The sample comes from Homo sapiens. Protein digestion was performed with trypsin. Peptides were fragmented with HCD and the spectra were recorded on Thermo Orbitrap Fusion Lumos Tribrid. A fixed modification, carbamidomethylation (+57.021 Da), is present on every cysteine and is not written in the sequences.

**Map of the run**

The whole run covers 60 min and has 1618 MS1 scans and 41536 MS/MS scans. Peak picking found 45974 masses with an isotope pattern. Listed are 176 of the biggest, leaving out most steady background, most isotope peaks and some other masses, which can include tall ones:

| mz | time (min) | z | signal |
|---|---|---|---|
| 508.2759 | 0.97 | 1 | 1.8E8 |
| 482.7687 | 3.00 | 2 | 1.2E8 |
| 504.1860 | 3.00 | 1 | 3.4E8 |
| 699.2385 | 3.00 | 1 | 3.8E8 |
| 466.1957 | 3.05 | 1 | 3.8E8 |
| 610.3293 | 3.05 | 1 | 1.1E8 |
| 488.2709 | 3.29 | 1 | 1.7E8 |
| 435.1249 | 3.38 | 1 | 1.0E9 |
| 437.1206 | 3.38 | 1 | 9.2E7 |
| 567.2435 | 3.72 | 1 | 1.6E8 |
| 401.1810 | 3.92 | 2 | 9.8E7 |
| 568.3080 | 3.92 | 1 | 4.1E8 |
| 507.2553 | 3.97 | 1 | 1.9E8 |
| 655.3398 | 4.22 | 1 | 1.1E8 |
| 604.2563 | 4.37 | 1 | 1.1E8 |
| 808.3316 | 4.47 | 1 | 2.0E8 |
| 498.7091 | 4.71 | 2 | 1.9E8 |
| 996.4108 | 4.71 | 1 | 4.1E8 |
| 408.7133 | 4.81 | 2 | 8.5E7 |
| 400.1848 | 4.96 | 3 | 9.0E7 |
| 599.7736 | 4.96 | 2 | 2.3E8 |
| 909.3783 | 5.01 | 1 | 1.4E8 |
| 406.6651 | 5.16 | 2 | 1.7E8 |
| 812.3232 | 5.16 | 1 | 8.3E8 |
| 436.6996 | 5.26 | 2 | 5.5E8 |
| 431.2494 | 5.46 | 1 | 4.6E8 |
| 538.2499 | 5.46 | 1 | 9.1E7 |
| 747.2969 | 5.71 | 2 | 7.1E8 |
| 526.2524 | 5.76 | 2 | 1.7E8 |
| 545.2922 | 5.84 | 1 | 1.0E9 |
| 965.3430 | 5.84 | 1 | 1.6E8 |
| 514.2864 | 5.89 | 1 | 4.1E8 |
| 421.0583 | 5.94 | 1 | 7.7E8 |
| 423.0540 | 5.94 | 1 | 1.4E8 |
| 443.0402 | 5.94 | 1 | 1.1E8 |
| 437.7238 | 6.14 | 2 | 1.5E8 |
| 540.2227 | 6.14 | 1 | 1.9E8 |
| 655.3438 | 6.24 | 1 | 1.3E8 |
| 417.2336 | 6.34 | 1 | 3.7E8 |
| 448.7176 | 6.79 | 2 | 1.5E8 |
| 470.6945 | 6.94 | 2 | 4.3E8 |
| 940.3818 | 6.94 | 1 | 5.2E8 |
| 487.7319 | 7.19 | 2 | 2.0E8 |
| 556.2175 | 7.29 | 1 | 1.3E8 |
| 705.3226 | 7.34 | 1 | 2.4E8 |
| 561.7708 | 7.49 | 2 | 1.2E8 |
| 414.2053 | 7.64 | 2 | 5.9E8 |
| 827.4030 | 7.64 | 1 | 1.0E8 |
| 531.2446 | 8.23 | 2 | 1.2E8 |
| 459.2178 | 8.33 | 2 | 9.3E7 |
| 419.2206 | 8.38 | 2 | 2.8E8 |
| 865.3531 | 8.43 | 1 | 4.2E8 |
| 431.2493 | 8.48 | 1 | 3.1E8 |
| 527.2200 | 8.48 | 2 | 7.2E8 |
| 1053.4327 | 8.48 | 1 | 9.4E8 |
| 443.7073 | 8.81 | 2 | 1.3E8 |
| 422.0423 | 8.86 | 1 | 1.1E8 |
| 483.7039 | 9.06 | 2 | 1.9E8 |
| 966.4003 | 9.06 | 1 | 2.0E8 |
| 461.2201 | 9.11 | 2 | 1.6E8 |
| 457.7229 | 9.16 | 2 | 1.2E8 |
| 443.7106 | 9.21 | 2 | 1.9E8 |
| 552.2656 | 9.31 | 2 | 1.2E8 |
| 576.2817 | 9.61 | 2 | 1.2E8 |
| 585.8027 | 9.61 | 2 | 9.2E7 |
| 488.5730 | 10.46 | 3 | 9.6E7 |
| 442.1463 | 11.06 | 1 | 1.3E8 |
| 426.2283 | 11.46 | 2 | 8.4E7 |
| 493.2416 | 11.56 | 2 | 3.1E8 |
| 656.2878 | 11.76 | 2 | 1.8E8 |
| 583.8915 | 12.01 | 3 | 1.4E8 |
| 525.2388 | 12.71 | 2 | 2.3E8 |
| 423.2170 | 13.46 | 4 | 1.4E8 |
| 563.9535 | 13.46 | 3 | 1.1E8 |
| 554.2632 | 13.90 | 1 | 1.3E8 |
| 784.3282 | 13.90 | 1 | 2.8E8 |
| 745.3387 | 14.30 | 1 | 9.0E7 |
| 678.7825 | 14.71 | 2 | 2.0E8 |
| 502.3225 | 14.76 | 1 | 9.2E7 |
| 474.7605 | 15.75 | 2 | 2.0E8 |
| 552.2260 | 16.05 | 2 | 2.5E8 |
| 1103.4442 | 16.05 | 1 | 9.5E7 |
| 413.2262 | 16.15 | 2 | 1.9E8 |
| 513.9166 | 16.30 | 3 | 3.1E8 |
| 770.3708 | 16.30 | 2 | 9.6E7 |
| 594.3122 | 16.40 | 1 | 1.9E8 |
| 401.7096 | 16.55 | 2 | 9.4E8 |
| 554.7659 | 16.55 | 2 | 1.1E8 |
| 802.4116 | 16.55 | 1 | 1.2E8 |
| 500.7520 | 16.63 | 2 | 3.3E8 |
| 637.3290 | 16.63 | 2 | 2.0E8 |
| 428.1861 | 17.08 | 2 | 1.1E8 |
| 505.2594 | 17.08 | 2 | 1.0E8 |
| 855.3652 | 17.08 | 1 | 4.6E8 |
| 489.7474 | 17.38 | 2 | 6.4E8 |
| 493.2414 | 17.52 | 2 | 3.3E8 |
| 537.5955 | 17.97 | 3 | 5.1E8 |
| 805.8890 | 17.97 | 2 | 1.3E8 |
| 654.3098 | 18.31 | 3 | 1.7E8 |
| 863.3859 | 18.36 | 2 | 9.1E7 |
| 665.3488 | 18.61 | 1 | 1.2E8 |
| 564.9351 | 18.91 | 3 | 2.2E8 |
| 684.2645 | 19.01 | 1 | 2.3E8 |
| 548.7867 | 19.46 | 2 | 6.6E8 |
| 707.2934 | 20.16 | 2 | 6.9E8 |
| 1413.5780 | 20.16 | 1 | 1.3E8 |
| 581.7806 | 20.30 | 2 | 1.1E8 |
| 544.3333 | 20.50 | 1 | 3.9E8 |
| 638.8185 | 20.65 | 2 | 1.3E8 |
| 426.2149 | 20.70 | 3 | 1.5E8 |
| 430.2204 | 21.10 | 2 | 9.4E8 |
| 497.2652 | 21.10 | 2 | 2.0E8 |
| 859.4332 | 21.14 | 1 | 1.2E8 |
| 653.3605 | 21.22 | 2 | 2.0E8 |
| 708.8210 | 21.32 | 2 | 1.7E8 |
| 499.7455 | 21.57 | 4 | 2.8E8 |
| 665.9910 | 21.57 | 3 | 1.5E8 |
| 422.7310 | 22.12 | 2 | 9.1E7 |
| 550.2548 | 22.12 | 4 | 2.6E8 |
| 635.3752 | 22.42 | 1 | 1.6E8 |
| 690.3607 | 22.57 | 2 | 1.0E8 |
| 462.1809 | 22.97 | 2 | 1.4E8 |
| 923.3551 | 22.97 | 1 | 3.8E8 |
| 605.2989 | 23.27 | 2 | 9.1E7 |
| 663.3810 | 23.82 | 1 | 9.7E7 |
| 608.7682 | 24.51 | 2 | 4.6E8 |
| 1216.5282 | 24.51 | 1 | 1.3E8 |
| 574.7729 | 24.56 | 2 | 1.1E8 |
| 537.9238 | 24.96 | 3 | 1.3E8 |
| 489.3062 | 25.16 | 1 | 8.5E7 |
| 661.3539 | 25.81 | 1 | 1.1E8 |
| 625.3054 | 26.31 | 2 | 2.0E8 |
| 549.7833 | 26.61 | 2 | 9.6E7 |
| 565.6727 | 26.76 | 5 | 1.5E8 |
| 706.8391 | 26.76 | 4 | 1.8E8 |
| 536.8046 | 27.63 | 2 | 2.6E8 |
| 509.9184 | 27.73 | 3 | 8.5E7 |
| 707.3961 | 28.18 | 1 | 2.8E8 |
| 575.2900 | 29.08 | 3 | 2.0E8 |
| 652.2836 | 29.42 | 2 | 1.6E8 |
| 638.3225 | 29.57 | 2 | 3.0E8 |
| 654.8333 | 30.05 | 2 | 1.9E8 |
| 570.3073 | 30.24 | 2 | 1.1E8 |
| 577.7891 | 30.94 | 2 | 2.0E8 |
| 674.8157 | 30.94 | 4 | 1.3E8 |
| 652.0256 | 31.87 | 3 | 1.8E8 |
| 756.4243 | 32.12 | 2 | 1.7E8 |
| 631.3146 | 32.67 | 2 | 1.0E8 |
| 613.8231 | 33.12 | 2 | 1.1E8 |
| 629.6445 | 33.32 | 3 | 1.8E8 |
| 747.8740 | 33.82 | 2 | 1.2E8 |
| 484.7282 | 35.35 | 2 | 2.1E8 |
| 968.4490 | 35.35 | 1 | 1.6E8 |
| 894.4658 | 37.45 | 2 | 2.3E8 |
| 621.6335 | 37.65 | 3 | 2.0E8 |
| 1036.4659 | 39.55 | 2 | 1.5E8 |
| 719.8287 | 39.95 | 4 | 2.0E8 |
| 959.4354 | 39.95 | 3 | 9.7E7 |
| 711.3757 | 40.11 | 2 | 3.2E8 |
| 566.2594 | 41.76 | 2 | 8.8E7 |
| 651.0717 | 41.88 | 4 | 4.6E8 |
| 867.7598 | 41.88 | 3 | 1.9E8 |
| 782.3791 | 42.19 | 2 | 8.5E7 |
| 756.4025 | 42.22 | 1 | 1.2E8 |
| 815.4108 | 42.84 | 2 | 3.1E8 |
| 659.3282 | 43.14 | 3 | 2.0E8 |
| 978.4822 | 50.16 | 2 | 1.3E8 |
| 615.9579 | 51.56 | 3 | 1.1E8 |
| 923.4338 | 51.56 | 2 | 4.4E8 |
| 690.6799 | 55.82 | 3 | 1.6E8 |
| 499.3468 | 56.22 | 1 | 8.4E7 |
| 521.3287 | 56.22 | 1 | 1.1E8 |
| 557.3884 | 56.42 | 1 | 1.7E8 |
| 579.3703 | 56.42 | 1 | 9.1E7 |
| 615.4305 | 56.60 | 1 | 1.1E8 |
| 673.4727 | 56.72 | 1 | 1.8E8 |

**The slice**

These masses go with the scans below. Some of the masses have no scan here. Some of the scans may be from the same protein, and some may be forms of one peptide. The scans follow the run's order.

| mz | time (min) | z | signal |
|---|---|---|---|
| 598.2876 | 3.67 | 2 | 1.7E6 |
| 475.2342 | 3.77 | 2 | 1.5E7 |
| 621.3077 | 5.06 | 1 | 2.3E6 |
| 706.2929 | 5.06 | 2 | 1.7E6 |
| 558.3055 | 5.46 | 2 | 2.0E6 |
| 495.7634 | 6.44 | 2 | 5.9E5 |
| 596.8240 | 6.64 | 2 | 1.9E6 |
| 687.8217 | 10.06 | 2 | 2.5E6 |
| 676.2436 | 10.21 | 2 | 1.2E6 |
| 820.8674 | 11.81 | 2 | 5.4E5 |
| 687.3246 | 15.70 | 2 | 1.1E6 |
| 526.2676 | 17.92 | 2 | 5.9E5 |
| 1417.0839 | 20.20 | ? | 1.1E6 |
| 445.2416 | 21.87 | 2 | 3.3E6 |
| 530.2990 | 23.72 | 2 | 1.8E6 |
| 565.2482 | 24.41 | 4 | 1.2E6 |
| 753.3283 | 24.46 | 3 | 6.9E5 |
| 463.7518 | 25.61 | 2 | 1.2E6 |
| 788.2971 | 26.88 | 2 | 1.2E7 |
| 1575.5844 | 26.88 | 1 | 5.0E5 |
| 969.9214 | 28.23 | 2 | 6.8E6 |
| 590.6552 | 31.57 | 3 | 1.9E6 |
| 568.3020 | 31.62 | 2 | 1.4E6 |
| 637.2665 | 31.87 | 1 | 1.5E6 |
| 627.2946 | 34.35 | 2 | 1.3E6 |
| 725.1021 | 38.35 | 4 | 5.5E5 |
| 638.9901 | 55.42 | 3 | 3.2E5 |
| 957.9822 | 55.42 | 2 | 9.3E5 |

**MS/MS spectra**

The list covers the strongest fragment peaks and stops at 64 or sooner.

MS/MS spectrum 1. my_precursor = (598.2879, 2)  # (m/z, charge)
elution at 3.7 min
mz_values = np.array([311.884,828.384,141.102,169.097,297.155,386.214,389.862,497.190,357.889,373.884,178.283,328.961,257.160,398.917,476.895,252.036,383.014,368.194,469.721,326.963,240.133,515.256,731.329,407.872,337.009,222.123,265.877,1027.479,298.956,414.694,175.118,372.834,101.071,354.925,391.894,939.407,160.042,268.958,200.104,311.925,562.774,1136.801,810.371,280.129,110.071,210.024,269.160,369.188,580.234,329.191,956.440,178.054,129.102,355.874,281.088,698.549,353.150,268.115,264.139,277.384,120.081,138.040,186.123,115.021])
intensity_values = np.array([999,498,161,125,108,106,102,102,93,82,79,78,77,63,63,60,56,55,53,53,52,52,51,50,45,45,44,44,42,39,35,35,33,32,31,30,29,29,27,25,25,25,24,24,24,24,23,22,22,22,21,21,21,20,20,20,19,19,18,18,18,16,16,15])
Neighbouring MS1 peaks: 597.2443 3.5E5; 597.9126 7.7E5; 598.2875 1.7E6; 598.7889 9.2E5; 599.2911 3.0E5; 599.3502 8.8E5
Proposed sequence: APAQPSEEGPGR - high
Assigned peaks:
| m/z | ion |
|---|---|
| 175.118 | y1 +R |
| 329.191 | y3 +PG |
| 386.214 | y4 +G |
| 515.256 | y5 +E |
| 731.329 | y7 +SE |
| 828.384 | y8 +P |
| 414.694 | y8²⁺ |
| 956.440 | y9 +Q |
| 1027.479 | y10 +A |
| 562.774 | y11²⁺ +P |
| 169.097 | b2 +AP |
| 240.133 | b3 +A |
| 368.194 | b4 +Q |
| 369.188 | y4-NH3 |
| 939.407 | y9-NH3 |
| 469.721 | y9-H2O²⁺ |
| 222.123 | b3-H2O |
| 141.102 | a2 |
| 297.155 | internal PAQ |
| 101.071 | Q immonium |

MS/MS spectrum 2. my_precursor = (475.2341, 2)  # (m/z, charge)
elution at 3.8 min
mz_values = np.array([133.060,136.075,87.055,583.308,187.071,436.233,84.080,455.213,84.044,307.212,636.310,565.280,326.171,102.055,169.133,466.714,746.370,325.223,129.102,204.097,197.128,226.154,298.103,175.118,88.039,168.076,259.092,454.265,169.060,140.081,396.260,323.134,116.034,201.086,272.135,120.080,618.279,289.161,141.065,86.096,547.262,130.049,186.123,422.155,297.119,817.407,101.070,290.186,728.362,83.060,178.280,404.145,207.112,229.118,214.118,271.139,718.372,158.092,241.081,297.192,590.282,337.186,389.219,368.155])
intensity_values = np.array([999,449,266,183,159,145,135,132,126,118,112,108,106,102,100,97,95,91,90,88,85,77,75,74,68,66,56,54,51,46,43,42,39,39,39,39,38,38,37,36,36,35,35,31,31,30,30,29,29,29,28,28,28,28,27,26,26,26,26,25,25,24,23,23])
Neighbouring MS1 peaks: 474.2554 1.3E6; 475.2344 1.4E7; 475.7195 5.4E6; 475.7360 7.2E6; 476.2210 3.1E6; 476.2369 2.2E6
Proposed sequence: KPVEEYAN - high
Assigned peaks:
| m/z | ion |
|---|---|
| 133.060 | y1 +N |
| 204.097 | y2 +A |
| 226.154 | b2 +KP |
| 325.223 | b3 +V |
| 454.265 | b4 +E |
| 583.308 | b5 +E |
| 746.370 | b6 +Y |
| 817.407 | b7 +A |
| 116.034 | y1-NH3 |
| 187.071 | y2-NH3 |
| 307.212 | b3-H2O |
| 728.362 | b6-H2O |
| 718.372 | a6 |
| 169.133 | internal PV-CO |
| 197.128 | internal PV |
| 229.118 | internal VE |
| 241.081 | internal EE-H2O |
| 259.092 | internal EE |
| 326.171 | internal PVE |
| 404.145 | internal EEY-H2O |
| 422.155 | internal EEY |
| 455.213 | internal PVEE |
| 618.279 | internal PVEEY |
| 84.044 | E-H2O immonium |
| 84.080 | K-NH3 immonium |
| 87.055 | N immonium |
| 102.055 | E immonium |
| 136.075 | Y immonium |

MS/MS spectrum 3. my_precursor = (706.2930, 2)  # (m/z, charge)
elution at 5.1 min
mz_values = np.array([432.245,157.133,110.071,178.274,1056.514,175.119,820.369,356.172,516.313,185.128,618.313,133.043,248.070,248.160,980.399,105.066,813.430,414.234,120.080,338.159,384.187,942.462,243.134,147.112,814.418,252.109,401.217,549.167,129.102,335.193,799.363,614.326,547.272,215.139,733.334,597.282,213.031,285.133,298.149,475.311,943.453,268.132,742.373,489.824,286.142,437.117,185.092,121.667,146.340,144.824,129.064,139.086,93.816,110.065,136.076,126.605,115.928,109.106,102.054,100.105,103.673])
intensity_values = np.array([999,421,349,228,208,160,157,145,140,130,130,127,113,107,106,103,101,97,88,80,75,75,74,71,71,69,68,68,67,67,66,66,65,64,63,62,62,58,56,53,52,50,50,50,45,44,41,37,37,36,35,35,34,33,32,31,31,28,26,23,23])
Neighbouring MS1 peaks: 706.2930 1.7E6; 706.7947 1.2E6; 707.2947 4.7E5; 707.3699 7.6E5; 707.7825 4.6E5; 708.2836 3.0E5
Proposed sequence: ALSCCSDADPSTK - high
Assigned peaks:
| m/z | ion |
|---|---|
| 147.112 | y1 +K |
| 248.160 | y2 +T |
| 335.193 | y3 +S |
| 432.245 | y4 +P |
| 547.272 | y5 +D |
| 618.313 | y6 +A |
| 733.334 | y7 +D |
| 820.369 | y8 +S |
| 980.399 | y9 +C |
| 185.128 | b2 +AL |
| 129.102 | y1-H2O |
| 414.234 | y4-H2O |
| 157.133 | a2 |
| 286.142 | internal PST |
| 133.043 | C(cam) immonium |

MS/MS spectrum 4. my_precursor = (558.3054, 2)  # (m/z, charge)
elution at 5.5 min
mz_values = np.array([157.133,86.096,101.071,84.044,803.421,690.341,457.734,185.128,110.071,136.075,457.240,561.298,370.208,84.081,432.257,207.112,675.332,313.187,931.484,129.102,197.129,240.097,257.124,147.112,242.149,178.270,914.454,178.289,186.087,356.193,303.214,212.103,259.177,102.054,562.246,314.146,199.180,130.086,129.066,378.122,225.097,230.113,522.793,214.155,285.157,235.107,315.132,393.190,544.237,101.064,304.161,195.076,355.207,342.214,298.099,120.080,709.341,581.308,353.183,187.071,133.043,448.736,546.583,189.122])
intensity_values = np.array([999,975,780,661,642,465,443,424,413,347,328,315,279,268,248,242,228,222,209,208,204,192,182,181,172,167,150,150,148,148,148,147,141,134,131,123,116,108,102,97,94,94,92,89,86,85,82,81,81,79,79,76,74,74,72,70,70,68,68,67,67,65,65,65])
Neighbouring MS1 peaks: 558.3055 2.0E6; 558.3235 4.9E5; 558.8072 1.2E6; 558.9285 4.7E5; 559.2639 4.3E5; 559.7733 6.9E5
Proposed sequence: ALQLEEERK - high
Assigned peaks:
| m/z | ion |
|---|---|
| 147.112 | y1 +K |
| 303.214 | y2 +R |
| 432.257 | y3 +E |
| 561.298 | y4 +E |
| 690.341 | y5 +E |
| 803.421 | y6 +L |
| 931.484 | y7 +Q |
| 522.793 | y8²⁺ +L |
| 185.128 | b2 +AL |
| 313.187 | b3 +Q |
| 129.102 | y1-H2O |
| 130.086 | y1-NH3 |
| 914.454 | y7-NH3 |
| 457.240 | y7-H2O²⁺ |
| 457.734 | y7-NH3²⁺ |
| 157.133 | a2 |
| 214.155 | internal LQ-CO |
| 242.149 | internal LQ |
| 544.237 | internal EEER |
| 84.044 | E-H2O immonium |
| 84.081 | K-NH3 immonium |
| 86.096 | L/I immonium |
| 101.071 | Q immonium |
| 102.054 | E immonium |

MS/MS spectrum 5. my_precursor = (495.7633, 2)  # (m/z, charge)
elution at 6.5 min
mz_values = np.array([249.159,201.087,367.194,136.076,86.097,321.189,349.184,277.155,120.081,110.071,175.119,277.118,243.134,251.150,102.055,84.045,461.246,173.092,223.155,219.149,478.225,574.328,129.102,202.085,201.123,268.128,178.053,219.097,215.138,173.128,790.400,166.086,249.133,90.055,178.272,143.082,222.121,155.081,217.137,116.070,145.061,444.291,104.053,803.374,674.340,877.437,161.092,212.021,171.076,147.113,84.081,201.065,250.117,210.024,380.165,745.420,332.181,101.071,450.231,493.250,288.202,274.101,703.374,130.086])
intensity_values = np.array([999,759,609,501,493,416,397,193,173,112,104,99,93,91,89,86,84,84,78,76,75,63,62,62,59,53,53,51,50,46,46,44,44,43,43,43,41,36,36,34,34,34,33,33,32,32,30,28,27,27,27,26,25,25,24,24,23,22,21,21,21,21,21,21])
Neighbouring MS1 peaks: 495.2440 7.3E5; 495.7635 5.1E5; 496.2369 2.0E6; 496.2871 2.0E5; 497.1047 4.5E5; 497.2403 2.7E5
Proposed sequence: LSSELSQAR - medium
Assigned peaks:
| m/z | ion |
|---|---|
| 175.119 | y1 +R |
| 461.246 | y4 +SQA |
| 574.328 | y5 +L |
| 703.374 | y6 +E |
| 790.400 | y7 +S |
| 877.437 | y8 +S |
| 201.123 | b2 +LS |
| 222.121 | y4-H2O²⁺ |
| 173.128 | a2 |
| 84.045 | E-H2O immonium |
| 86.097 | L/I immonium |
| 101.071 | Q immonium |
| 102.055 | E immonium |

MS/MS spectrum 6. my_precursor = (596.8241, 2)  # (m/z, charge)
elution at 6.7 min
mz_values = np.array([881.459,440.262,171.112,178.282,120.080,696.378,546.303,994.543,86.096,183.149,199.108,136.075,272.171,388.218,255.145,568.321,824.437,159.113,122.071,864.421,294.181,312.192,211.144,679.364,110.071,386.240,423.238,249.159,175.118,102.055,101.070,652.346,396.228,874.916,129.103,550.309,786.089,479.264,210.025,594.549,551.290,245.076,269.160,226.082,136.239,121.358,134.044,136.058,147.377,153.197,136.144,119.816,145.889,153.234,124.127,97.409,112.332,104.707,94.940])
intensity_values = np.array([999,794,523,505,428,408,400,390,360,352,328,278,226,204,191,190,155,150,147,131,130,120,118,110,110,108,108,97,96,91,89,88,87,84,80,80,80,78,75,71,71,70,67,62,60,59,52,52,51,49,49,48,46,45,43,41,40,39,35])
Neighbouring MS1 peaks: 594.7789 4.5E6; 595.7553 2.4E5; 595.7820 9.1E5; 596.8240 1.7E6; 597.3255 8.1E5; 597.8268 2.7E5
Proposed sequence: TPLHAAVAADAR - fairly high
Assigned peaks:
| m/z | ion |
|---|---|
| 175.118 | y1 +R |
| 881.459 | y9 |
| 994.543 | y10 +L |
| 546.303 | y11²⁺ +P |
| 199.108 | b2 +TP |
| 312.192 | b3 +L |
| 294.181 | b3-H2O |
| 171.112 | a2 |
| 86.096 | L/I immonium |
| 110.071 | H immonium |

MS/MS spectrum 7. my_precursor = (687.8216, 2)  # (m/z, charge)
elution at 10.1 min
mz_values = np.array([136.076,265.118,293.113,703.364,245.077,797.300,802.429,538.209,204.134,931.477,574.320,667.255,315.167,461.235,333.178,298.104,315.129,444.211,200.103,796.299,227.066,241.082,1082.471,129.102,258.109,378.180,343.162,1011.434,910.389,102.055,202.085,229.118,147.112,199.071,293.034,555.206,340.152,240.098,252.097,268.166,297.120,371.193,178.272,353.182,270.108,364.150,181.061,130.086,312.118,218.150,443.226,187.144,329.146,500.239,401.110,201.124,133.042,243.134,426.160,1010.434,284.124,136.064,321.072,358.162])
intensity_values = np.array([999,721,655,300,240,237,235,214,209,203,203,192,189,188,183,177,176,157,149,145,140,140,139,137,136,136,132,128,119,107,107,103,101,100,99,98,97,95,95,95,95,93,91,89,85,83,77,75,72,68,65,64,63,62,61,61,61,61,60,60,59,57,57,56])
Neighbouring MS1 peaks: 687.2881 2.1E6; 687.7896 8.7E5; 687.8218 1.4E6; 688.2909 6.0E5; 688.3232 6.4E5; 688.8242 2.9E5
Proposed sequence: EDAQEVELQEGK - high
Assigned peaks:
| m/z | ion |
|---|---|
| 147.112 | y1 +K |
| 204.134 | y2 +G |
| 333.178 | y3 +E |
| 461.235 | y4 +Q |
| 574.320 | y5 +L |
| 703.364 | y6 +E |
| 802.429 | y7 +V |
| 931.477 | y8 +E |
| 245.077 | b2 +ED |
| 129.102 | y1-H2O |
| 130.086 | y1-NH3 |
| 315.167 | y3-H2O |
| 443.226 | y4-H2O |
| 444.211 | y4-NH3 |
| 227.066 | b2-H2O |
| 298.104 | b3-H2O |
| 426.160 | b4-H2O |
| 555.206 | b5-H2O |
| 102.055 | a1 |
| 315.129 | internal DAQ |
| 329.146 | internal AQE |
| 340.152 | internal EVE-H2O |
| 353.182 | internal ELQ-H2O |
| 358.162 | internal EVE |
| 371.193 | internal ELQ |
| 500.239 | internal ELQE |

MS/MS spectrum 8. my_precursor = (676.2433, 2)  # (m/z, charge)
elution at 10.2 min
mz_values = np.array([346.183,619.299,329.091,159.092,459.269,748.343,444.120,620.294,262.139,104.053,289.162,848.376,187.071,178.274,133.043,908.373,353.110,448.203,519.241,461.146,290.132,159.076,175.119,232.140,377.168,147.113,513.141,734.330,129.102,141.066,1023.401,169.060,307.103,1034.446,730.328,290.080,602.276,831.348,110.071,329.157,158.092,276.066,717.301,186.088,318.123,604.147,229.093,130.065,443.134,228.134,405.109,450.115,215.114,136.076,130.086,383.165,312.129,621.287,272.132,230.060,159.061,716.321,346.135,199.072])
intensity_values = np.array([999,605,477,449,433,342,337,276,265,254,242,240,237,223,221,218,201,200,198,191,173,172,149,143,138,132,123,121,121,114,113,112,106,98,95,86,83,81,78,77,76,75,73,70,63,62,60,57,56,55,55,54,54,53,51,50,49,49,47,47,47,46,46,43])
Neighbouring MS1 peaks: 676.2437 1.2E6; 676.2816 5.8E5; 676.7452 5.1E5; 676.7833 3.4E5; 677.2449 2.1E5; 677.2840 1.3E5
Proposed sequence: (pyro)-QGCDCECLGGGR - high
Assigned peaks:
| m/z | ion |
|---|---|
| 175.119 | y1 +R |
| 232.140 | y2 +G |
| 289.162 | y3 +G |
| 346.183 | y4 +G |
| 459.269 | y5 +L |
| 619.299 | y6 +C |
| 748.343 | y7 +E |
| 908.373 | y8 +C |
| 1023.401 | y9 +D |
| 169.060 | b2 +(pyro)-QG |
| 329.091 | b3 +C |
| 444.120 | b4 +D |
| 604.147 | b5 +C |
| 158.092 | y1-NH3 |
| 215.114 | y2-NH3 |
| 272.132 | y3-NH3 |
| 329.157 | y4-NH3 |
| 602.276 | y6-NH3 |
| 730.328 | y7-H2O |
| 141.066 | a2 |
| 228.134 | internal LGG |
| 276.066 | internal CD |
| 290.080 | internal CE |
| 405.109 | internal DCE |
| 450.115 | internal CEC |
| 133.043 | C(cam) immonium |

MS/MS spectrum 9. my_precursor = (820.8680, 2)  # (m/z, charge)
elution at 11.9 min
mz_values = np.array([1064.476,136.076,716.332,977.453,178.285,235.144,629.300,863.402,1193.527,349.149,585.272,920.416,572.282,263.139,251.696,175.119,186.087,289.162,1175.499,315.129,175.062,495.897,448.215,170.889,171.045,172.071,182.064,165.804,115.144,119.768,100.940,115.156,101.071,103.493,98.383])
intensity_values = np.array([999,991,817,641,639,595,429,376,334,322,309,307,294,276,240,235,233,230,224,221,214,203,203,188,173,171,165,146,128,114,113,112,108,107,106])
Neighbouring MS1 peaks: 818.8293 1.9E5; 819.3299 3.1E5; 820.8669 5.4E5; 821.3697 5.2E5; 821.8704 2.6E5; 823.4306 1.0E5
Proposed sequence: VYGQESGGFSGPGENR - high
Assigned peaks:
| m/z | ion |
|---|---|
| 175.119 | y1 +R |
| 289.162 | y2 +N |
| 572.282 | y5 +PGE |
| 629.300 | y6 +G |
| 716.332 | y7 +S |
| 863.402 | y8 +F |
| 920.416 | y9 +G |
| 977.453 | y10 +G |
| 1064.476 | y11 +S |
| 1193.527 | y12 +E |
| 263.139 | b2 +VY |
| 448.215 | b4 +GQ |
| 1175.499 | y12-H2O |
| 235.144 | a2 |
| 186.087 | internal GQ |
| 315.129 | internal GQE |
| 349.149 | internal YGQ |
| 101.071 | Q immonium |
| 136.076 | Y immonium |

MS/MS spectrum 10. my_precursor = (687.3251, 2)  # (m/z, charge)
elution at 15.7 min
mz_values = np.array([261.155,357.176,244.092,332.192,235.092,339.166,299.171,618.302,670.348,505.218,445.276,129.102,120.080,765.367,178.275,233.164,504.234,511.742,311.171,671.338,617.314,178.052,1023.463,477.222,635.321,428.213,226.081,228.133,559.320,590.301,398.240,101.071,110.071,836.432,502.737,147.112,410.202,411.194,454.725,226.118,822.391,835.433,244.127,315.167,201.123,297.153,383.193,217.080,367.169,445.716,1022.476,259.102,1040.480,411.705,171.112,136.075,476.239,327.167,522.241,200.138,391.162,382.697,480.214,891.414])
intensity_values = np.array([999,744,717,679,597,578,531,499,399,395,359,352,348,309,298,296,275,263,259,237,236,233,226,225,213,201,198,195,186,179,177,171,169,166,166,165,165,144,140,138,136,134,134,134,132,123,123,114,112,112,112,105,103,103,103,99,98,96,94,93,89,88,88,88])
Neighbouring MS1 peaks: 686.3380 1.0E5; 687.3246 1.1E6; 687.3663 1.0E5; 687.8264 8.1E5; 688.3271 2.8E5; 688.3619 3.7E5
Proposed sequence: QQQHLFGSNVTD - fairly high
Assigned peaks:
| m/z | ion |
|---|---|
| 235.092 | y2 +TD |
| 522.241 | b4 |
| 635.321 | b5 +L |
| 1040.480 | b9 |
| 217.080 | y2-H2O |
| 367.169 | b3-H2O |
| 504.234 | b4-H2O |
| 505.218 | b4-NH3 |
| 617.314 | b5-H2O |
| 618.302 | b5-NH3 |
| 765.367 | b6-NH3 |
| 382.697 | b6-H2O²⁺ |
| 383.193 | b6-NH3²⁺ |
| 822.391 | b7-NH3 |
| 411.705 | b7-NH3²⁺ |
| 454.725 | b8-H2O²⁺ |
| 1022.476 | b9-H2O |
| 1023.463 | b9-NH3 |
| 511.742 | b9-H2O²⁺ |
| 101.071 | a1 |
| 259.102 | internal GSN |
| 297.153 | internal NVT-H2O |
| 315.167 | internal NVT |
| 110.071 | H immonium |
| 120.080 | F immonium |

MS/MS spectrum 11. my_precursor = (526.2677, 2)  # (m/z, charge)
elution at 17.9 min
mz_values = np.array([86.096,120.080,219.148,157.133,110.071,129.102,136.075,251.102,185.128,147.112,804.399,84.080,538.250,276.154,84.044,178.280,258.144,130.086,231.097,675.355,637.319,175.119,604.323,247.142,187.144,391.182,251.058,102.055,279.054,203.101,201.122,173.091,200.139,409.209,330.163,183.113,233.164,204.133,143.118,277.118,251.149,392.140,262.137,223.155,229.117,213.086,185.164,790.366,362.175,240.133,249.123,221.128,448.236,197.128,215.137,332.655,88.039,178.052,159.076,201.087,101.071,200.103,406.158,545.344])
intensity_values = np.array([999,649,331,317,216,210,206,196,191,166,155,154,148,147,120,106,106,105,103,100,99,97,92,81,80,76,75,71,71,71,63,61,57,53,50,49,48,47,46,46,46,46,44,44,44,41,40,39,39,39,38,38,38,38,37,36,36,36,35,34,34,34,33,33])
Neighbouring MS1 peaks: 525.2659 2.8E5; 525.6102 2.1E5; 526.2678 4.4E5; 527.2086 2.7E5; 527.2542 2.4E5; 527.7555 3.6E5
Proposed sequence: LATEVFDEK - high
Assigned peaks:
| m/z | ion |
|---|---|
| 147.112 | y1 +K |
| 276.154 | y2 +E |
| 391.182 | y3 +D |
| 538.250 | y4 +F |
| 637.319 | y5 +V |
| 185.128 | b2 +LA |
| 129.102 | y1-H2O |
| 130.086 | y1-NH3 |
| 258.144 | y2-H2O |
| 157.133 | a2 |
| 173.091 | internal AT |
| 201.122 | internal EV-CO |
| 203.101 | internal TE-CO |
| 213.086 | internal TE-H2O |
| 219.148 | internal VF-CO |
| 229.117 | internal EV |
| 231.097 | internal TE |
| 247.142 | internal VF |
| 330.163 | internal TEV |
| 84.044 | E-H2O immonium |
| 84.080 | K-NH3 immonium |
| 86.096 | L/I immonium |
| 88.039 | D immonium |
| 102.055 | E immonium |
| 120.080 | F immonium |

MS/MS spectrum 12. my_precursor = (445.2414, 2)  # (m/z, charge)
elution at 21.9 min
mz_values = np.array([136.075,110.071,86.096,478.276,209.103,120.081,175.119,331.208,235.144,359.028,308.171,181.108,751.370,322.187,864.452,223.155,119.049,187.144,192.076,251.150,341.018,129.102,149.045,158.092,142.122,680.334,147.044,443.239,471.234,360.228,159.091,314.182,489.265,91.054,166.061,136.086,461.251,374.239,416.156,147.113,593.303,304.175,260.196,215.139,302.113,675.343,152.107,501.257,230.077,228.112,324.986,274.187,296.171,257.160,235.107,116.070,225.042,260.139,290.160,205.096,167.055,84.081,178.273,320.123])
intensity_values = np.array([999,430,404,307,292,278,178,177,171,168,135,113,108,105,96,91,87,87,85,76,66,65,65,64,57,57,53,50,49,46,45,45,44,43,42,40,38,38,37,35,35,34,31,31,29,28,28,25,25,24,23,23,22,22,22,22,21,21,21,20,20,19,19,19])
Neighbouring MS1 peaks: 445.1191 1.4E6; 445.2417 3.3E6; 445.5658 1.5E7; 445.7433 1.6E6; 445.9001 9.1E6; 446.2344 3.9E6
Proposed sequence: LTWDNLK - medium
Assigned peaks:
| m/z | ion |
|---|---|
| 147.113 | y1 +K |
| 260.196 | y2 +L |
| 374.239 | y3 +N |
| 489.265 | y4 +D |
| 675.343 | y5 +W |
| 215.139 | b2 +LT |
| 129.102 | y1-H2O |
| 187.144 | a2 |
| 84.081 | K-NH3 immonium |
| 86.096 | L/I immonium |
| 159.091 | W immonium |

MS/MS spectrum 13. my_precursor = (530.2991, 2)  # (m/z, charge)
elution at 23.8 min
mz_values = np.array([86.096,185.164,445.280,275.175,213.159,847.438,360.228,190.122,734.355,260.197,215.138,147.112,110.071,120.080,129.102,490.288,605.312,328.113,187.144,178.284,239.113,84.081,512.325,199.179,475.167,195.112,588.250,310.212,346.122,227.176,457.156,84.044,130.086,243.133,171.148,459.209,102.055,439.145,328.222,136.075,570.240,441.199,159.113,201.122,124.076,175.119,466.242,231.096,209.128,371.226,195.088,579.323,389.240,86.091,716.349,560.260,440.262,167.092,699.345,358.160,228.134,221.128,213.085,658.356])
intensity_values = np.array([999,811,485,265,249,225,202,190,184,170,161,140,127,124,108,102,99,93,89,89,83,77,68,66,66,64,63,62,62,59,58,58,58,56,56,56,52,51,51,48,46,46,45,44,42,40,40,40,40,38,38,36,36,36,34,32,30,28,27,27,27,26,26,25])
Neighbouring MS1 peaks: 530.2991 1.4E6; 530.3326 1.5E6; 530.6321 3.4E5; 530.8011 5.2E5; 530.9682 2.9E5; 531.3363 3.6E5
Proposed sequence: LVIEDTELK - high
Assigned peaks:
| m/z | ion |
|---|---|
| 147.112 | y1 +K |
| 260.197 | y2 +L |
| 389.240 | y3 +E |
| 490.288 | y4 +T |
| 605.312 | y5 +D |
| 734.355 | y6 +E |
| 847.438 | y7 +I |
| 213.159 | b2 +LV |
| 129.102 | y1-H2O |
| 130.086 | y1-NH3 |
| 371.226 | y3-H2O |
| 716.349 | y6-H2O |
| 185.164 | a2 |
| 213.085 | internal TE-H2O |
| 215.138 | internal IE-CO |
| 231.096 | internal TE |
| 243.133 | internal IE |
| 328.113 | internal EDT-H2O |
| 346.122 | internal EDT |
| 358.160 | internal IED |
| 459.209 | internal IEDT |
| 475.167 | internal EDTE |
| 84.044 | E-H2O immonium |
| 84.081 | K-NH3 immonium |
| 86.096 | L/I immonium |
| 102.055 | E immonium |

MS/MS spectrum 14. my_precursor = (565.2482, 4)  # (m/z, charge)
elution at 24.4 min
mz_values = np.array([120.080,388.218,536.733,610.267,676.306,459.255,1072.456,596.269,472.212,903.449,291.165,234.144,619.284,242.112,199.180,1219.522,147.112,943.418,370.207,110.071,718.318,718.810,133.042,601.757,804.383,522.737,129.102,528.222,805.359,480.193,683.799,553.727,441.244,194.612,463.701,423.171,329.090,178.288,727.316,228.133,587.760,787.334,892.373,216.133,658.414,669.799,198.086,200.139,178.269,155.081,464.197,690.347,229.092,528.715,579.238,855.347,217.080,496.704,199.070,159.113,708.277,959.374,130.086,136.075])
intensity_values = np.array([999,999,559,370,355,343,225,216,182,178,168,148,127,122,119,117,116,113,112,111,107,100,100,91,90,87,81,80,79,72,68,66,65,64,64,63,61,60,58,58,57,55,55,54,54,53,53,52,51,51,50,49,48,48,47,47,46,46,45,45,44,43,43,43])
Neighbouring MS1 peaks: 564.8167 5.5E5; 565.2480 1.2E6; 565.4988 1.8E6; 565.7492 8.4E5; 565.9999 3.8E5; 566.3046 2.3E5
Proposed sequence: INHCRFDEFFSEGCAPGSK - high
Assigned peaks:
| m/z | ion |
|---|---|
| 147.112 | y1 +K |
| 234.144 | y2 +S |
| 291.165 | y3 +G |
| 388.218 | y4 +P |
| 194.612 | y4²⁺ |
| 459.255 | y5 +A |
| 619.284 | y6 +C |
| 676.306 | y7 +G |
| 892.373 | y9 +SE |
| 228.133 | b2 +IN |
| 943.418 | b7 |
| 472.212 | b7²⁺ |
| 1072.456 | b8 +E |
| 536.733 | b8²⁺ |
| 1219.522 | b9 +F |
| 610.267 | b9²⁺ |
| 683.799 | b10²⁺ +F |
| 727.316 | b11²⁺ +S |
| 528.222 | b12³⁺ +E |
| 129.102 | y1-H2O |
| 130.086 | y1-NH3 |
| 216.133 | y2-H2O |
| 370.207 | y4-H2O |
| 441.244 | y5-H2O |
| 787.334 | y8-H2O |
| 463.701 | b7-NH3²⁺ |
| 601.757 | b9-NH3²⁺ |
| 718.318 | b11-H2O²⁺ |
| 718.810 | b11-NH3²⁺ |
| 200.139 | a2 |
| 155.081 | internal PG |
| 199.070 | internal SE-H2O |
| 217.080 | internal SE |
| 242.112 | internal PGS |
| 110.071 | H immonium |
| 120.080 | F immonium |
| 133.042 | C(cam) immonium |

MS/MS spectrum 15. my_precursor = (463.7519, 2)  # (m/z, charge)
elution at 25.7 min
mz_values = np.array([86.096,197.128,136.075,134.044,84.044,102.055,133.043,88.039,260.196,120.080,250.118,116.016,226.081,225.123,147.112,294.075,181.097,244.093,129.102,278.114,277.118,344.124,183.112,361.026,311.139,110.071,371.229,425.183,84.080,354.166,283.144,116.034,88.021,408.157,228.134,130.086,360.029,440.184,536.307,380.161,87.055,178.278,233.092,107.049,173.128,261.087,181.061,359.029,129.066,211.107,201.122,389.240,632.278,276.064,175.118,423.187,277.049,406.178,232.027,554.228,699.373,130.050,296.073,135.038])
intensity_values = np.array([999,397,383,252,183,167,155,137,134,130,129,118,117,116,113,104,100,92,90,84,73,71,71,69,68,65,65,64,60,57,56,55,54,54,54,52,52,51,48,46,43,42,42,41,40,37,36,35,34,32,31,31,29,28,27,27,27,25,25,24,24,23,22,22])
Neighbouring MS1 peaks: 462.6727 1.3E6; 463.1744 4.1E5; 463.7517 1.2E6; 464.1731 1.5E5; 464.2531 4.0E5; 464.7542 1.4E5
Proposed sequence: INYFEIK - medium
Assigned peaks:
| m/z | ion |
|---|---|
| 147.112 | y1 +K |
| 260.196 | y2 +I |
| 389.240 | y3 +E |
| 536.307 | y4 +F |
| 699.373 | y5 +Y |
| 228.134 | b2 +IN |
| 129.102 | y1-H2O |
| 130.086 | y1-NH3 |
| 371.229 | y3-H2O |
| 211.107 | b2-NH3 |
| 425.183 | internal NYF |
| 440.184 | internal YFE |
| 84.044 | E-H2O immonium |
| 84.080 | K-NH3 immonium |
| 86.096 | L/I immonium |
| 87.055 | N immonium |
| 102.055 | E immonium |
| 120.080 | F immonium |
| 136.075 | Y immonium |

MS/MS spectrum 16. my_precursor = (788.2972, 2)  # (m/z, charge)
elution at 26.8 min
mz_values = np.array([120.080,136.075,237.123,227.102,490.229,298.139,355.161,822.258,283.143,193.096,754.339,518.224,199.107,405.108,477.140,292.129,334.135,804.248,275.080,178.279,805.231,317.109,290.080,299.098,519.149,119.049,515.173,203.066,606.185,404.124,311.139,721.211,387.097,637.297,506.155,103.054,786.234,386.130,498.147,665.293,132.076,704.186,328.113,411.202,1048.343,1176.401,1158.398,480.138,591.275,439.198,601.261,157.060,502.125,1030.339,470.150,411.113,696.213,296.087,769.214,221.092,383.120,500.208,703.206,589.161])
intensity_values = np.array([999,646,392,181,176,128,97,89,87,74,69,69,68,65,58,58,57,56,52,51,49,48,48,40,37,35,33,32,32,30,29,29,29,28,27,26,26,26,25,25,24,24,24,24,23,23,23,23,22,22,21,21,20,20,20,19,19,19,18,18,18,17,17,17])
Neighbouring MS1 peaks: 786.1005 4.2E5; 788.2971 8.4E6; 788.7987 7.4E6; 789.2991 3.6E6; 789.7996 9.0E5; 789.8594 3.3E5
Proposed sequence: SDNCEDTPEAGYFA - high
Assigned peaks:
| m/z | ion |
|---|---|
| 237.123 | y2 +FA |
| 754.339 | y7 |
| 203.066 | b2 +SD |
| 317.109 | b3 +N |
| 477.140 | b4 +C |
| 606.185 | b5 +E |
| 721.211 | b6 +D |
| 822.258 | b7 +T |
| 1048.343 | b9 +PE |
| 1176.401 | b11 +AG |
| 439.198 | y4-H2O |
| 299.098 | b3-H2O |
| 589.161 | b5-NH3 |
| 703.206 | b6-H2O |
| 704.186 | b6-NH3 |
| 804.248 | b7-H2O |
| 805.231 | b7-NH3 |
| 1030.339 | b9-H2O |
| 1158.398 | b11-H2O |
| 193.096 | internal GY-CO |
| 199.107 | internal TP |
| 221.092 | internal GY |
| 227.102 | internal PE |
| 275.080 | internal NC |
| 283.143 | internal YF-CO |
| 290.080 | internal CE |
| 292.129 | internal AGY |
| 298.139 | internal PEA |
| 311.139 | internal YF |
| 355.161 | internal PEAG |
| 387.097 | internal CED-H2O |
| 404.124 | internal NCE |
| 405.108 | internal CED |
| 506.155 | internal CEDT |
| 518.224 | internal PEAGY |
| 519.149 | internal DNCE |
| 665.293 | internal PEAGYF |
| 120.080 | F immonium |
| 136.075 | Y immonium |

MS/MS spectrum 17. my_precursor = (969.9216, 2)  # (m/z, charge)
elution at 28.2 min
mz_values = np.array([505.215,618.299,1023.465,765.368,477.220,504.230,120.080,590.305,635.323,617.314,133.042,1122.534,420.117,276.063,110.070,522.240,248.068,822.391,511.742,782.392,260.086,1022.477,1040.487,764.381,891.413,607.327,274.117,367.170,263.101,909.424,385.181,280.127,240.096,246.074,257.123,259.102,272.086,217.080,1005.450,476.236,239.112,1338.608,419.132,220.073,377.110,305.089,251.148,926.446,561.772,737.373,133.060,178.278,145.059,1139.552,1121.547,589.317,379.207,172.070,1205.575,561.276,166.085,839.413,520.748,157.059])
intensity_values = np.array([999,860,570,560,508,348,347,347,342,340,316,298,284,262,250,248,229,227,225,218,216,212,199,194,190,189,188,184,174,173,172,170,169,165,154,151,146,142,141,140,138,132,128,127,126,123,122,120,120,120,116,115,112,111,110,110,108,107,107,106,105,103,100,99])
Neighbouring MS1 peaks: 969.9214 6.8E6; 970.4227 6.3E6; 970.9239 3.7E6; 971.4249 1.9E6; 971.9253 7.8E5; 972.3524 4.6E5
Against scan 10, this peptide measures about 565.19 Da heavier. The peaks in common include that scan's b4, b5 and b9.
Proposed sequence: QQQHLFGSNVTDCSGNF - high
Assigned peaks:
| m/z | ion |
|---|---|
| 166.085 | y1 +F |
| 280.127 | y2 +N |
| 257.123 | b2 +QQ |
| 385.181 | b3 +Q |
| 522.240 | b4 +H |
| 635.323 | b5 +L |
| 782.392 | b6 +F |
| 839.413 | b7 +G |
| 926.446 | b8 +S |
| 1040.487 | b9 +N |
| 520.748 | b9²⁺ |
| 1139.552 | b10 +V |
| 263.101 | y2-NH3 |
| 239.112 | b2-H2O |
| 240.096 | b2-NH3 |
| 367.170 | b3-H2O |
| 504.230 | b4-H2O |
| 505.215 | b4-NH3 |
| 617.314 | b5-H2O |
| 618.299 | b5-NH3 |
| 764.381 | b6-H2O |
| 765.368 | b6-NH3 |
| 822.391 | b7-NH3 |
| 909.424 | b8-NH3 |
| 1022.477 | b9-H2O |
| 1023.465 | b9-NH3 |
| 511.742 | b9-H2O²⁺ |
| 1121.547 | b10-H2O |
| 1122.534 | b10-NH3 |
| 561.276 | b10-H2O²⁺ |
| 561.772 | b10-NH3²⁺ |
| 1338.608 | b12-NH3 |
| 607.327 | a5 |
| 145.059 | internal GS |
| 172.070 | internal GN |
| 217.080 | internal TD |
| 220.073 | internal CS-CO |
| 248.068 | internal CS |
| 251.148 | internal HL |
| 259.102 | internal GSN |
| 276.063 | internal DC |
| 305.089 | internal CSG |
| 377.110 | internal TDC |
| 379.207 | internal QHL |
| 419.132 | internal CSGN |
| 420.117 | internal DCSG |
| 110.070 | H immonium |
| 120.080 | F immonium |
| 133.042 | C(cam) immonium |

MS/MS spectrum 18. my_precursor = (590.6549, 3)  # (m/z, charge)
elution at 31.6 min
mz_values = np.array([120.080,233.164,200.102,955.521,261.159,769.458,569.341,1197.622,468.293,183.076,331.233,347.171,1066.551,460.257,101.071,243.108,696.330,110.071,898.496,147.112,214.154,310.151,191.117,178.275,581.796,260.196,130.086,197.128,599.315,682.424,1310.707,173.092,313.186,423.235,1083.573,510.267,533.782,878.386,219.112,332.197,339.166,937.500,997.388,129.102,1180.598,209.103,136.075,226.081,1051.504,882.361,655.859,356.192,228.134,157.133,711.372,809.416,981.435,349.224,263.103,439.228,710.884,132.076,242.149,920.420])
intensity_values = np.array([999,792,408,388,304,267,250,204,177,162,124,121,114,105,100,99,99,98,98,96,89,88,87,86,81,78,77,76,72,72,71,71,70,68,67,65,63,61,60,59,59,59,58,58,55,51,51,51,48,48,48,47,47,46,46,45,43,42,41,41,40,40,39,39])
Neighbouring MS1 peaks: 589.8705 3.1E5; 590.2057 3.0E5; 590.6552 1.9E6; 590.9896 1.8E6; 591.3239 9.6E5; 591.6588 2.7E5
Proposed sequence: LFAQINQGESITHALK - high
Assigned peaks:
| m/z | ion |
|---|---|
| 147.112 | y1 +K |
| 260.196 | y2 +L |
| 331.233 | y3 +A |
| 468.293 | y4 +H |
| 569.341 | y5 +T |
| 682.424 | y6 +I |
| 769.458 | y7 +S |
| 898.496 | y8 +E |
| 955.521 | y9 +G |
| 1083.573 | y10 +Q |
| 1197.622 | y11 +N |
| 599.315 | y11²⁺ |
| 1310.707 | y12 +I |
| 655.859 | y12²⁺ |
| 261.159 | b2 +LF |
| 332.197 | b3 +A |
| 460.257 | b4 +Q |
| 129.102 | y1-H2O |
| 130.086 | y1-NH3 |
| 1066.551 | y10-NH3 |
| 533.782 | y10-NH3²⁺ |
| 1180.598 | y11-NH3 |
| 710.884 | y13-H2O²⁺ |
| 233.164 | a2 |
| 191.117 | internal FA-CO |
| 200.102 | internal AQ |
| 209.103 | internal HA |
| 214.154 | internal QI-CO |
| 219.112 | internal FA |
| 228.134 | internal IN |
| 242.149 | internal QI |
| 243.108 | internal NQ |
| 310.151 | internal THA |
| 313.186 | internal AQI |
| 347.171 | internal FAQ |
| 356.192 | internal QIN |
| 423.235 | internal ITHA |
| 439.228 | internal SITH |
| 101.071 | Q immonium |
| 110.071 | H immonium |
| 120.080 | F immonium |

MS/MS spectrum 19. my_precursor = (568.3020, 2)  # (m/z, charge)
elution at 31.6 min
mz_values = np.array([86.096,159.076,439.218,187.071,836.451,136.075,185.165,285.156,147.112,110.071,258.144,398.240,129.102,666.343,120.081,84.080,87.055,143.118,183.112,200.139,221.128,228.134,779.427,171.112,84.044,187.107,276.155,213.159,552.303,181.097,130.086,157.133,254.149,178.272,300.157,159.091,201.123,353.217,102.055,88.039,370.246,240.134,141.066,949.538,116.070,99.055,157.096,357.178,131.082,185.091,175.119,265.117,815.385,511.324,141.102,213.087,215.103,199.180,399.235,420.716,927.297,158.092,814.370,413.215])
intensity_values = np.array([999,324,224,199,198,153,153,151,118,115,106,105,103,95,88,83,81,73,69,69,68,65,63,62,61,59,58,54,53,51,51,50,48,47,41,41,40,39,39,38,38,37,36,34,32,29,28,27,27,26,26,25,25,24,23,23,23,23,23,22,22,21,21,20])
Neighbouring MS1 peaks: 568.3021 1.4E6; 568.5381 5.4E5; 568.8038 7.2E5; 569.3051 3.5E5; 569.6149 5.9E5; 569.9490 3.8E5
Proposed sequence: DALGLNIYEK - high
Assigned peaks:
| m/z | ion |
|---|---|
| 147.112 | y1 +K |
| 276.155 | y2 +E |
| 439.218 | y3 +Y |
| 552.303 | y4 +I |
| 666.343 | y5 +N |
| 779.427 | y6 +L |
| 836.451 | y7 +G |
| 949.538 | y8 +L |
| 187.071 | b2 +DA |
| 300.157 | b3 +L |
| 357.178 | b4 +G |
| 129.102 | y1-H2O |
| 130.086 | y1-NH3 |
| 258.144 | y2-H2O |
| 88.039 | a1 |
| 159.076 | a2 |
| 143.118 | internal LG-CO |
| 171.112 | internal LG |
| 200.139 | internal LN-CO |
| 228.134 | internal LN |
| 285.156 | internal GLN |
| 398.240 | internal LGLN |
| 84.044 | E-H2O immonium |
| 84.080 | K-NH3 immonium |
| 86.096 | L/I immonium |
| 87.055 | N immonium |
| 102.055 | E immonium |
| 136.075 | Y immonium |

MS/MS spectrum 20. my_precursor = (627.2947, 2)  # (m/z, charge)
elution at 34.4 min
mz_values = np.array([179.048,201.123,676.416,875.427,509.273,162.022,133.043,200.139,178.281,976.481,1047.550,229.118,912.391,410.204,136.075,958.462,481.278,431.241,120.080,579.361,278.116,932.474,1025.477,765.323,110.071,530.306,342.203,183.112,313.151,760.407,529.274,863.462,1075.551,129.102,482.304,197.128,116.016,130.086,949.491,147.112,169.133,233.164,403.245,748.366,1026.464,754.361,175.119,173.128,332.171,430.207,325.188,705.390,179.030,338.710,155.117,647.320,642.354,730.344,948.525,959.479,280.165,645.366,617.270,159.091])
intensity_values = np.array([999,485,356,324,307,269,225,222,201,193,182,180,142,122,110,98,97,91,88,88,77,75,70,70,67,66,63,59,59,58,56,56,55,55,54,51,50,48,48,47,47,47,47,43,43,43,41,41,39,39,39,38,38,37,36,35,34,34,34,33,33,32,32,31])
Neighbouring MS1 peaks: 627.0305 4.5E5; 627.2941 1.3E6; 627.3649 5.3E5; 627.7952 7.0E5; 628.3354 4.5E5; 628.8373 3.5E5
Proposed sequence: DLLFRDDTVC - high
Assigned peaks:
| m/z | ion |
|---|---|
| 179.048 | y1 +C |
| 278.116 | y2 +V |
| 765.323 | y6 |
| 912.391 | y7 +F |
| 1025.477 | y8 +L |
| 229.118 | b2 +DL |
| 342.203 | b3 +L |
| 645.366 | b5 +FR |
| 760.407 | b6 +D |
| 875.427 | b7 +D |
| 976.481 | b8 +T |
| 1075.551 | b9 +V |
| 958.462 | b8-H2O |
| 529.274 | b9-H2O²⁺ |
| 201.123 | a2 |
| 1047.550 | a9 |
| 120.080 | F immonium |
| 133.043 | C(cam) immonium |

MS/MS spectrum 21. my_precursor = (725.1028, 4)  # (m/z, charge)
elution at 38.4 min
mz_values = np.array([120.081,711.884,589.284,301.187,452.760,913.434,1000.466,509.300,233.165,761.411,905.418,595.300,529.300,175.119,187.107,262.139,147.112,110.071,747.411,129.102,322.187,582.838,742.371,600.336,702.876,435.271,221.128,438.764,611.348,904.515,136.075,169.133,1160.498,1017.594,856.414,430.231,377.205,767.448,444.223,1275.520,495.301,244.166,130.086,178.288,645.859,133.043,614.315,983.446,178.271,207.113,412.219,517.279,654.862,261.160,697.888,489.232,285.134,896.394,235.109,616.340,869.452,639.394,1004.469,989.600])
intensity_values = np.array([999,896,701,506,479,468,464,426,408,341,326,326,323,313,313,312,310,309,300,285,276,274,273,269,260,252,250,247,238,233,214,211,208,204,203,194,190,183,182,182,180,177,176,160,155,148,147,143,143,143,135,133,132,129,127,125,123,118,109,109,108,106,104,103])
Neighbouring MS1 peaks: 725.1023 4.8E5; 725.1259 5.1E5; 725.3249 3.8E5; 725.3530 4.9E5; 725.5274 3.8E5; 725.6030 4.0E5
Proposed sequence: ILRQQQHLFGSNVTDCSGNFCLFR - high
Assigned peaks:
| m/z | ion |
|---|---|
| 175.119 | y1 +R |
| 322.187 | y2 +F |
| 435.271 | y3 +L |
| 595.300 | y4 +C |
| 742.371 | y5 +F |
| 856.414 | y6 +N |
| 913.434 | y7 +G |
| 1000.466 | y8 +S |
| 1160.498 | y9 +C |
| 1275.520 | y10 +D |
| 639.394 | b5 |
| 767.448 | b6 +Q |
| 904.515 | b7 +H |
| 452.760 | b7²⁺ |
| 1017.594 | b8 +L |
| 509.300 | b8²⁺ |
| 582.838 | b9²⁺ +F |
| 611.348 | b10²⁺ +G |
| 654.862 | b11²⁺ +S |
| 711.884 | b12²⁺ +N |
| 761.411 | b13²⁺ +V |
| 869.452 | b15²⁺ +TD |
| 983.446 | y8-NH3 |
| 645.859 | b11-H2O²⁺ |
| 702.876 | b12-H2O²⁺ |
| 989.600 | a8 |
| 233.165 | internal LF-CO |
| 261.160 | internal LF |
| 110.071 | H immonium |
| 120.081 | F immonium |
| 133.043 | C(cam) immonium |

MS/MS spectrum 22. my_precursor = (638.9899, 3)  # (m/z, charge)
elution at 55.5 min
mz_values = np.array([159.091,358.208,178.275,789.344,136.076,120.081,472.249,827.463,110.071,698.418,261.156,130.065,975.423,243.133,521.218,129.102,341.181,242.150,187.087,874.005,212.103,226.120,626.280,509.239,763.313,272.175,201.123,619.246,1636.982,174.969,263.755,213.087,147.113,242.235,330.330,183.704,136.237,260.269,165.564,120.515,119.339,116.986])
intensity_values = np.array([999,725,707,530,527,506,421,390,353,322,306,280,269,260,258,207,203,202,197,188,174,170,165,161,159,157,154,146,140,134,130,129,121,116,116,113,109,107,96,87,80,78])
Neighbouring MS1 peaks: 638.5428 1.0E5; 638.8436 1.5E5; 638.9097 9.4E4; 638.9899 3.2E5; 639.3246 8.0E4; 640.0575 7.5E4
Proposed sequence: IQDPDGYWIEILNPNK - high
Assigned peaks:
| m/z | ion |
|---|---|
| 147.113 | y1 +K |
| 261.156 | y2 +N |
| 358.208 | y3 +P |
| 472.249 | y4 +N |
| 698.418 | y6 +IL |
| 827.463 | y7 +E |
| 242.150 | b2 +IQ |
| 626.280 | b6 |
| 789.344 | b7 +Y |
| 975.423 | b8 +W |
| 129.102 | y1-H2O |
| 341.181 | y3-NH3 |
| 212.103 | internal NP |
| 213.087 | internal DP |
| 243.133 | internal IE |
| 136.076 | Y immonium |
| 159.091 | W immonium |

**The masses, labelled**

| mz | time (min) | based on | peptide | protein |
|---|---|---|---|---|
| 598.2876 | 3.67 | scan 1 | APAQPSEEGPGR | EIF4B |
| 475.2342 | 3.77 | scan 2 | KPVEEYAN | TF |
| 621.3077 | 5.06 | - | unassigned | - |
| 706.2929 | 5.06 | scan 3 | ALSCCSDADPSTK | GLO1 |
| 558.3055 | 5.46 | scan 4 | ALQLEEERK | EZR |
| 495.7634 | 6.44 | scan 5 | LSSELSQAR (uncertain) | EZR, if the peptide is right |
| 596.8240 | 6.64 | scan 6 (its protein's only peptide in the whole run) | TPLHAAVAADAR | NOTCH4 (rests on one peptide) |
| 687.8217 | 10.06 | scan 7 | EDAQEVELQEGK | AKAP12 |
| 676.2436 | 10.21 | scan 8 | (pyro)-QGCDCECLGGGR | PHPT1 |
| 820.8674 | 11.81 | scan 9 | VYGQESGGFSGPGENR | EWSR1 |
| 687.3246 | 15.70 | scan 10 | QQQHLFGSNVTD | TF |
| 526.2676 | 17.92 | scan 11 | LATEVFDEK | AKAP12 |
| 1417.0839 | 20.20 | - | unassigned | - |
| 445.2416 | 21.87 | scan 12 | LTWDNLK (uncertain) | TF, if the peptide is right |
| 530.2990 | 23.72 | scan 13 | LVIEDTELK | CAP1 |
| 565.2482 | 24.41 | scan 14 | INHCRFDEFFSEGCAPGSK | TF |
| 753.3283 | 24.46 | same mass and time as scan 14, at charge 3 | INHCRFDEFFSEGCAPGSK | TF |
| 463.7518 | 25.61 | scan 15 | INYFEIK (uncertain) | EZR, if the peptide is right |
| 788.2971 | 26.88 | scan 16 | SDNCEDTPEAGYFA | TF |
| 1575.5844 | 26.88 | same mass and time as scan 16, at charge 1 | SDNCEDTPEAGYFA | TF |
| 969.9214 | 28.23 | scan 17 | QQQHLFGSNVTDCSGNF | TF |
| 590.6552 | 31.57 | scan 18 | LFAQINQGESITHALK | CAP1 |
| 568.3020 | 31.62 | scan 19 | DALGLNIYEK | EZR |
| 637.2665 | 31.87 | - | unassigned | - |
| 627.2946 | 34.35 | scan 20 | DLLFRDDTVC | TF |
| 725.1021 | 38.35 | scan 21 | ILRQQQHLFGSNVTDCSGNFCLFR | TF |
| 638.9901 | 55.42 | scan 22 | IQDPDGYWIEILNPNK | GLO1 |
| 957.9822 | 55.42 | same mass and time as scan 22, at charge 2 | IQDPDGYWIEILNPNK | GLO1 |

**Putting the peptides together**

- Scans 2, 10, 14, 16, 17, 20 and 21: 7 peptides of Serotransferrin (TF, P02787). These scans cover residues 434-447, 490-508, 588-595, 619-642 and 647-656 of its 698 residues. Scan 12 may belong here too.
- Scans 3 and 22: 2 peptides of Lactoylglutathione lyase (GLO1, Q04760). These scans cover residues 16-28 and 164-179 of its 184 residues.
- Scans 4 and 19: 2 peptides of Ezrin (EZR, P15311). These scans cover residues 221-230 and 372-380 of its 586 residues. Scans 5 and 15 may belong here too.
- Scans 7 and 11: 2 peptides of A-kinase anchor protein 12 (AKAP12, Q02952). These scans cover residues 399-407 and 1739-1750 of its 1782 residues.
- Scans 13 and 18: 2 peptides of Adenylyl cyclase-associated protein 1 (CAP1, Q01518). These scans cover residues 257-272 and 340-348 of its 475 residues.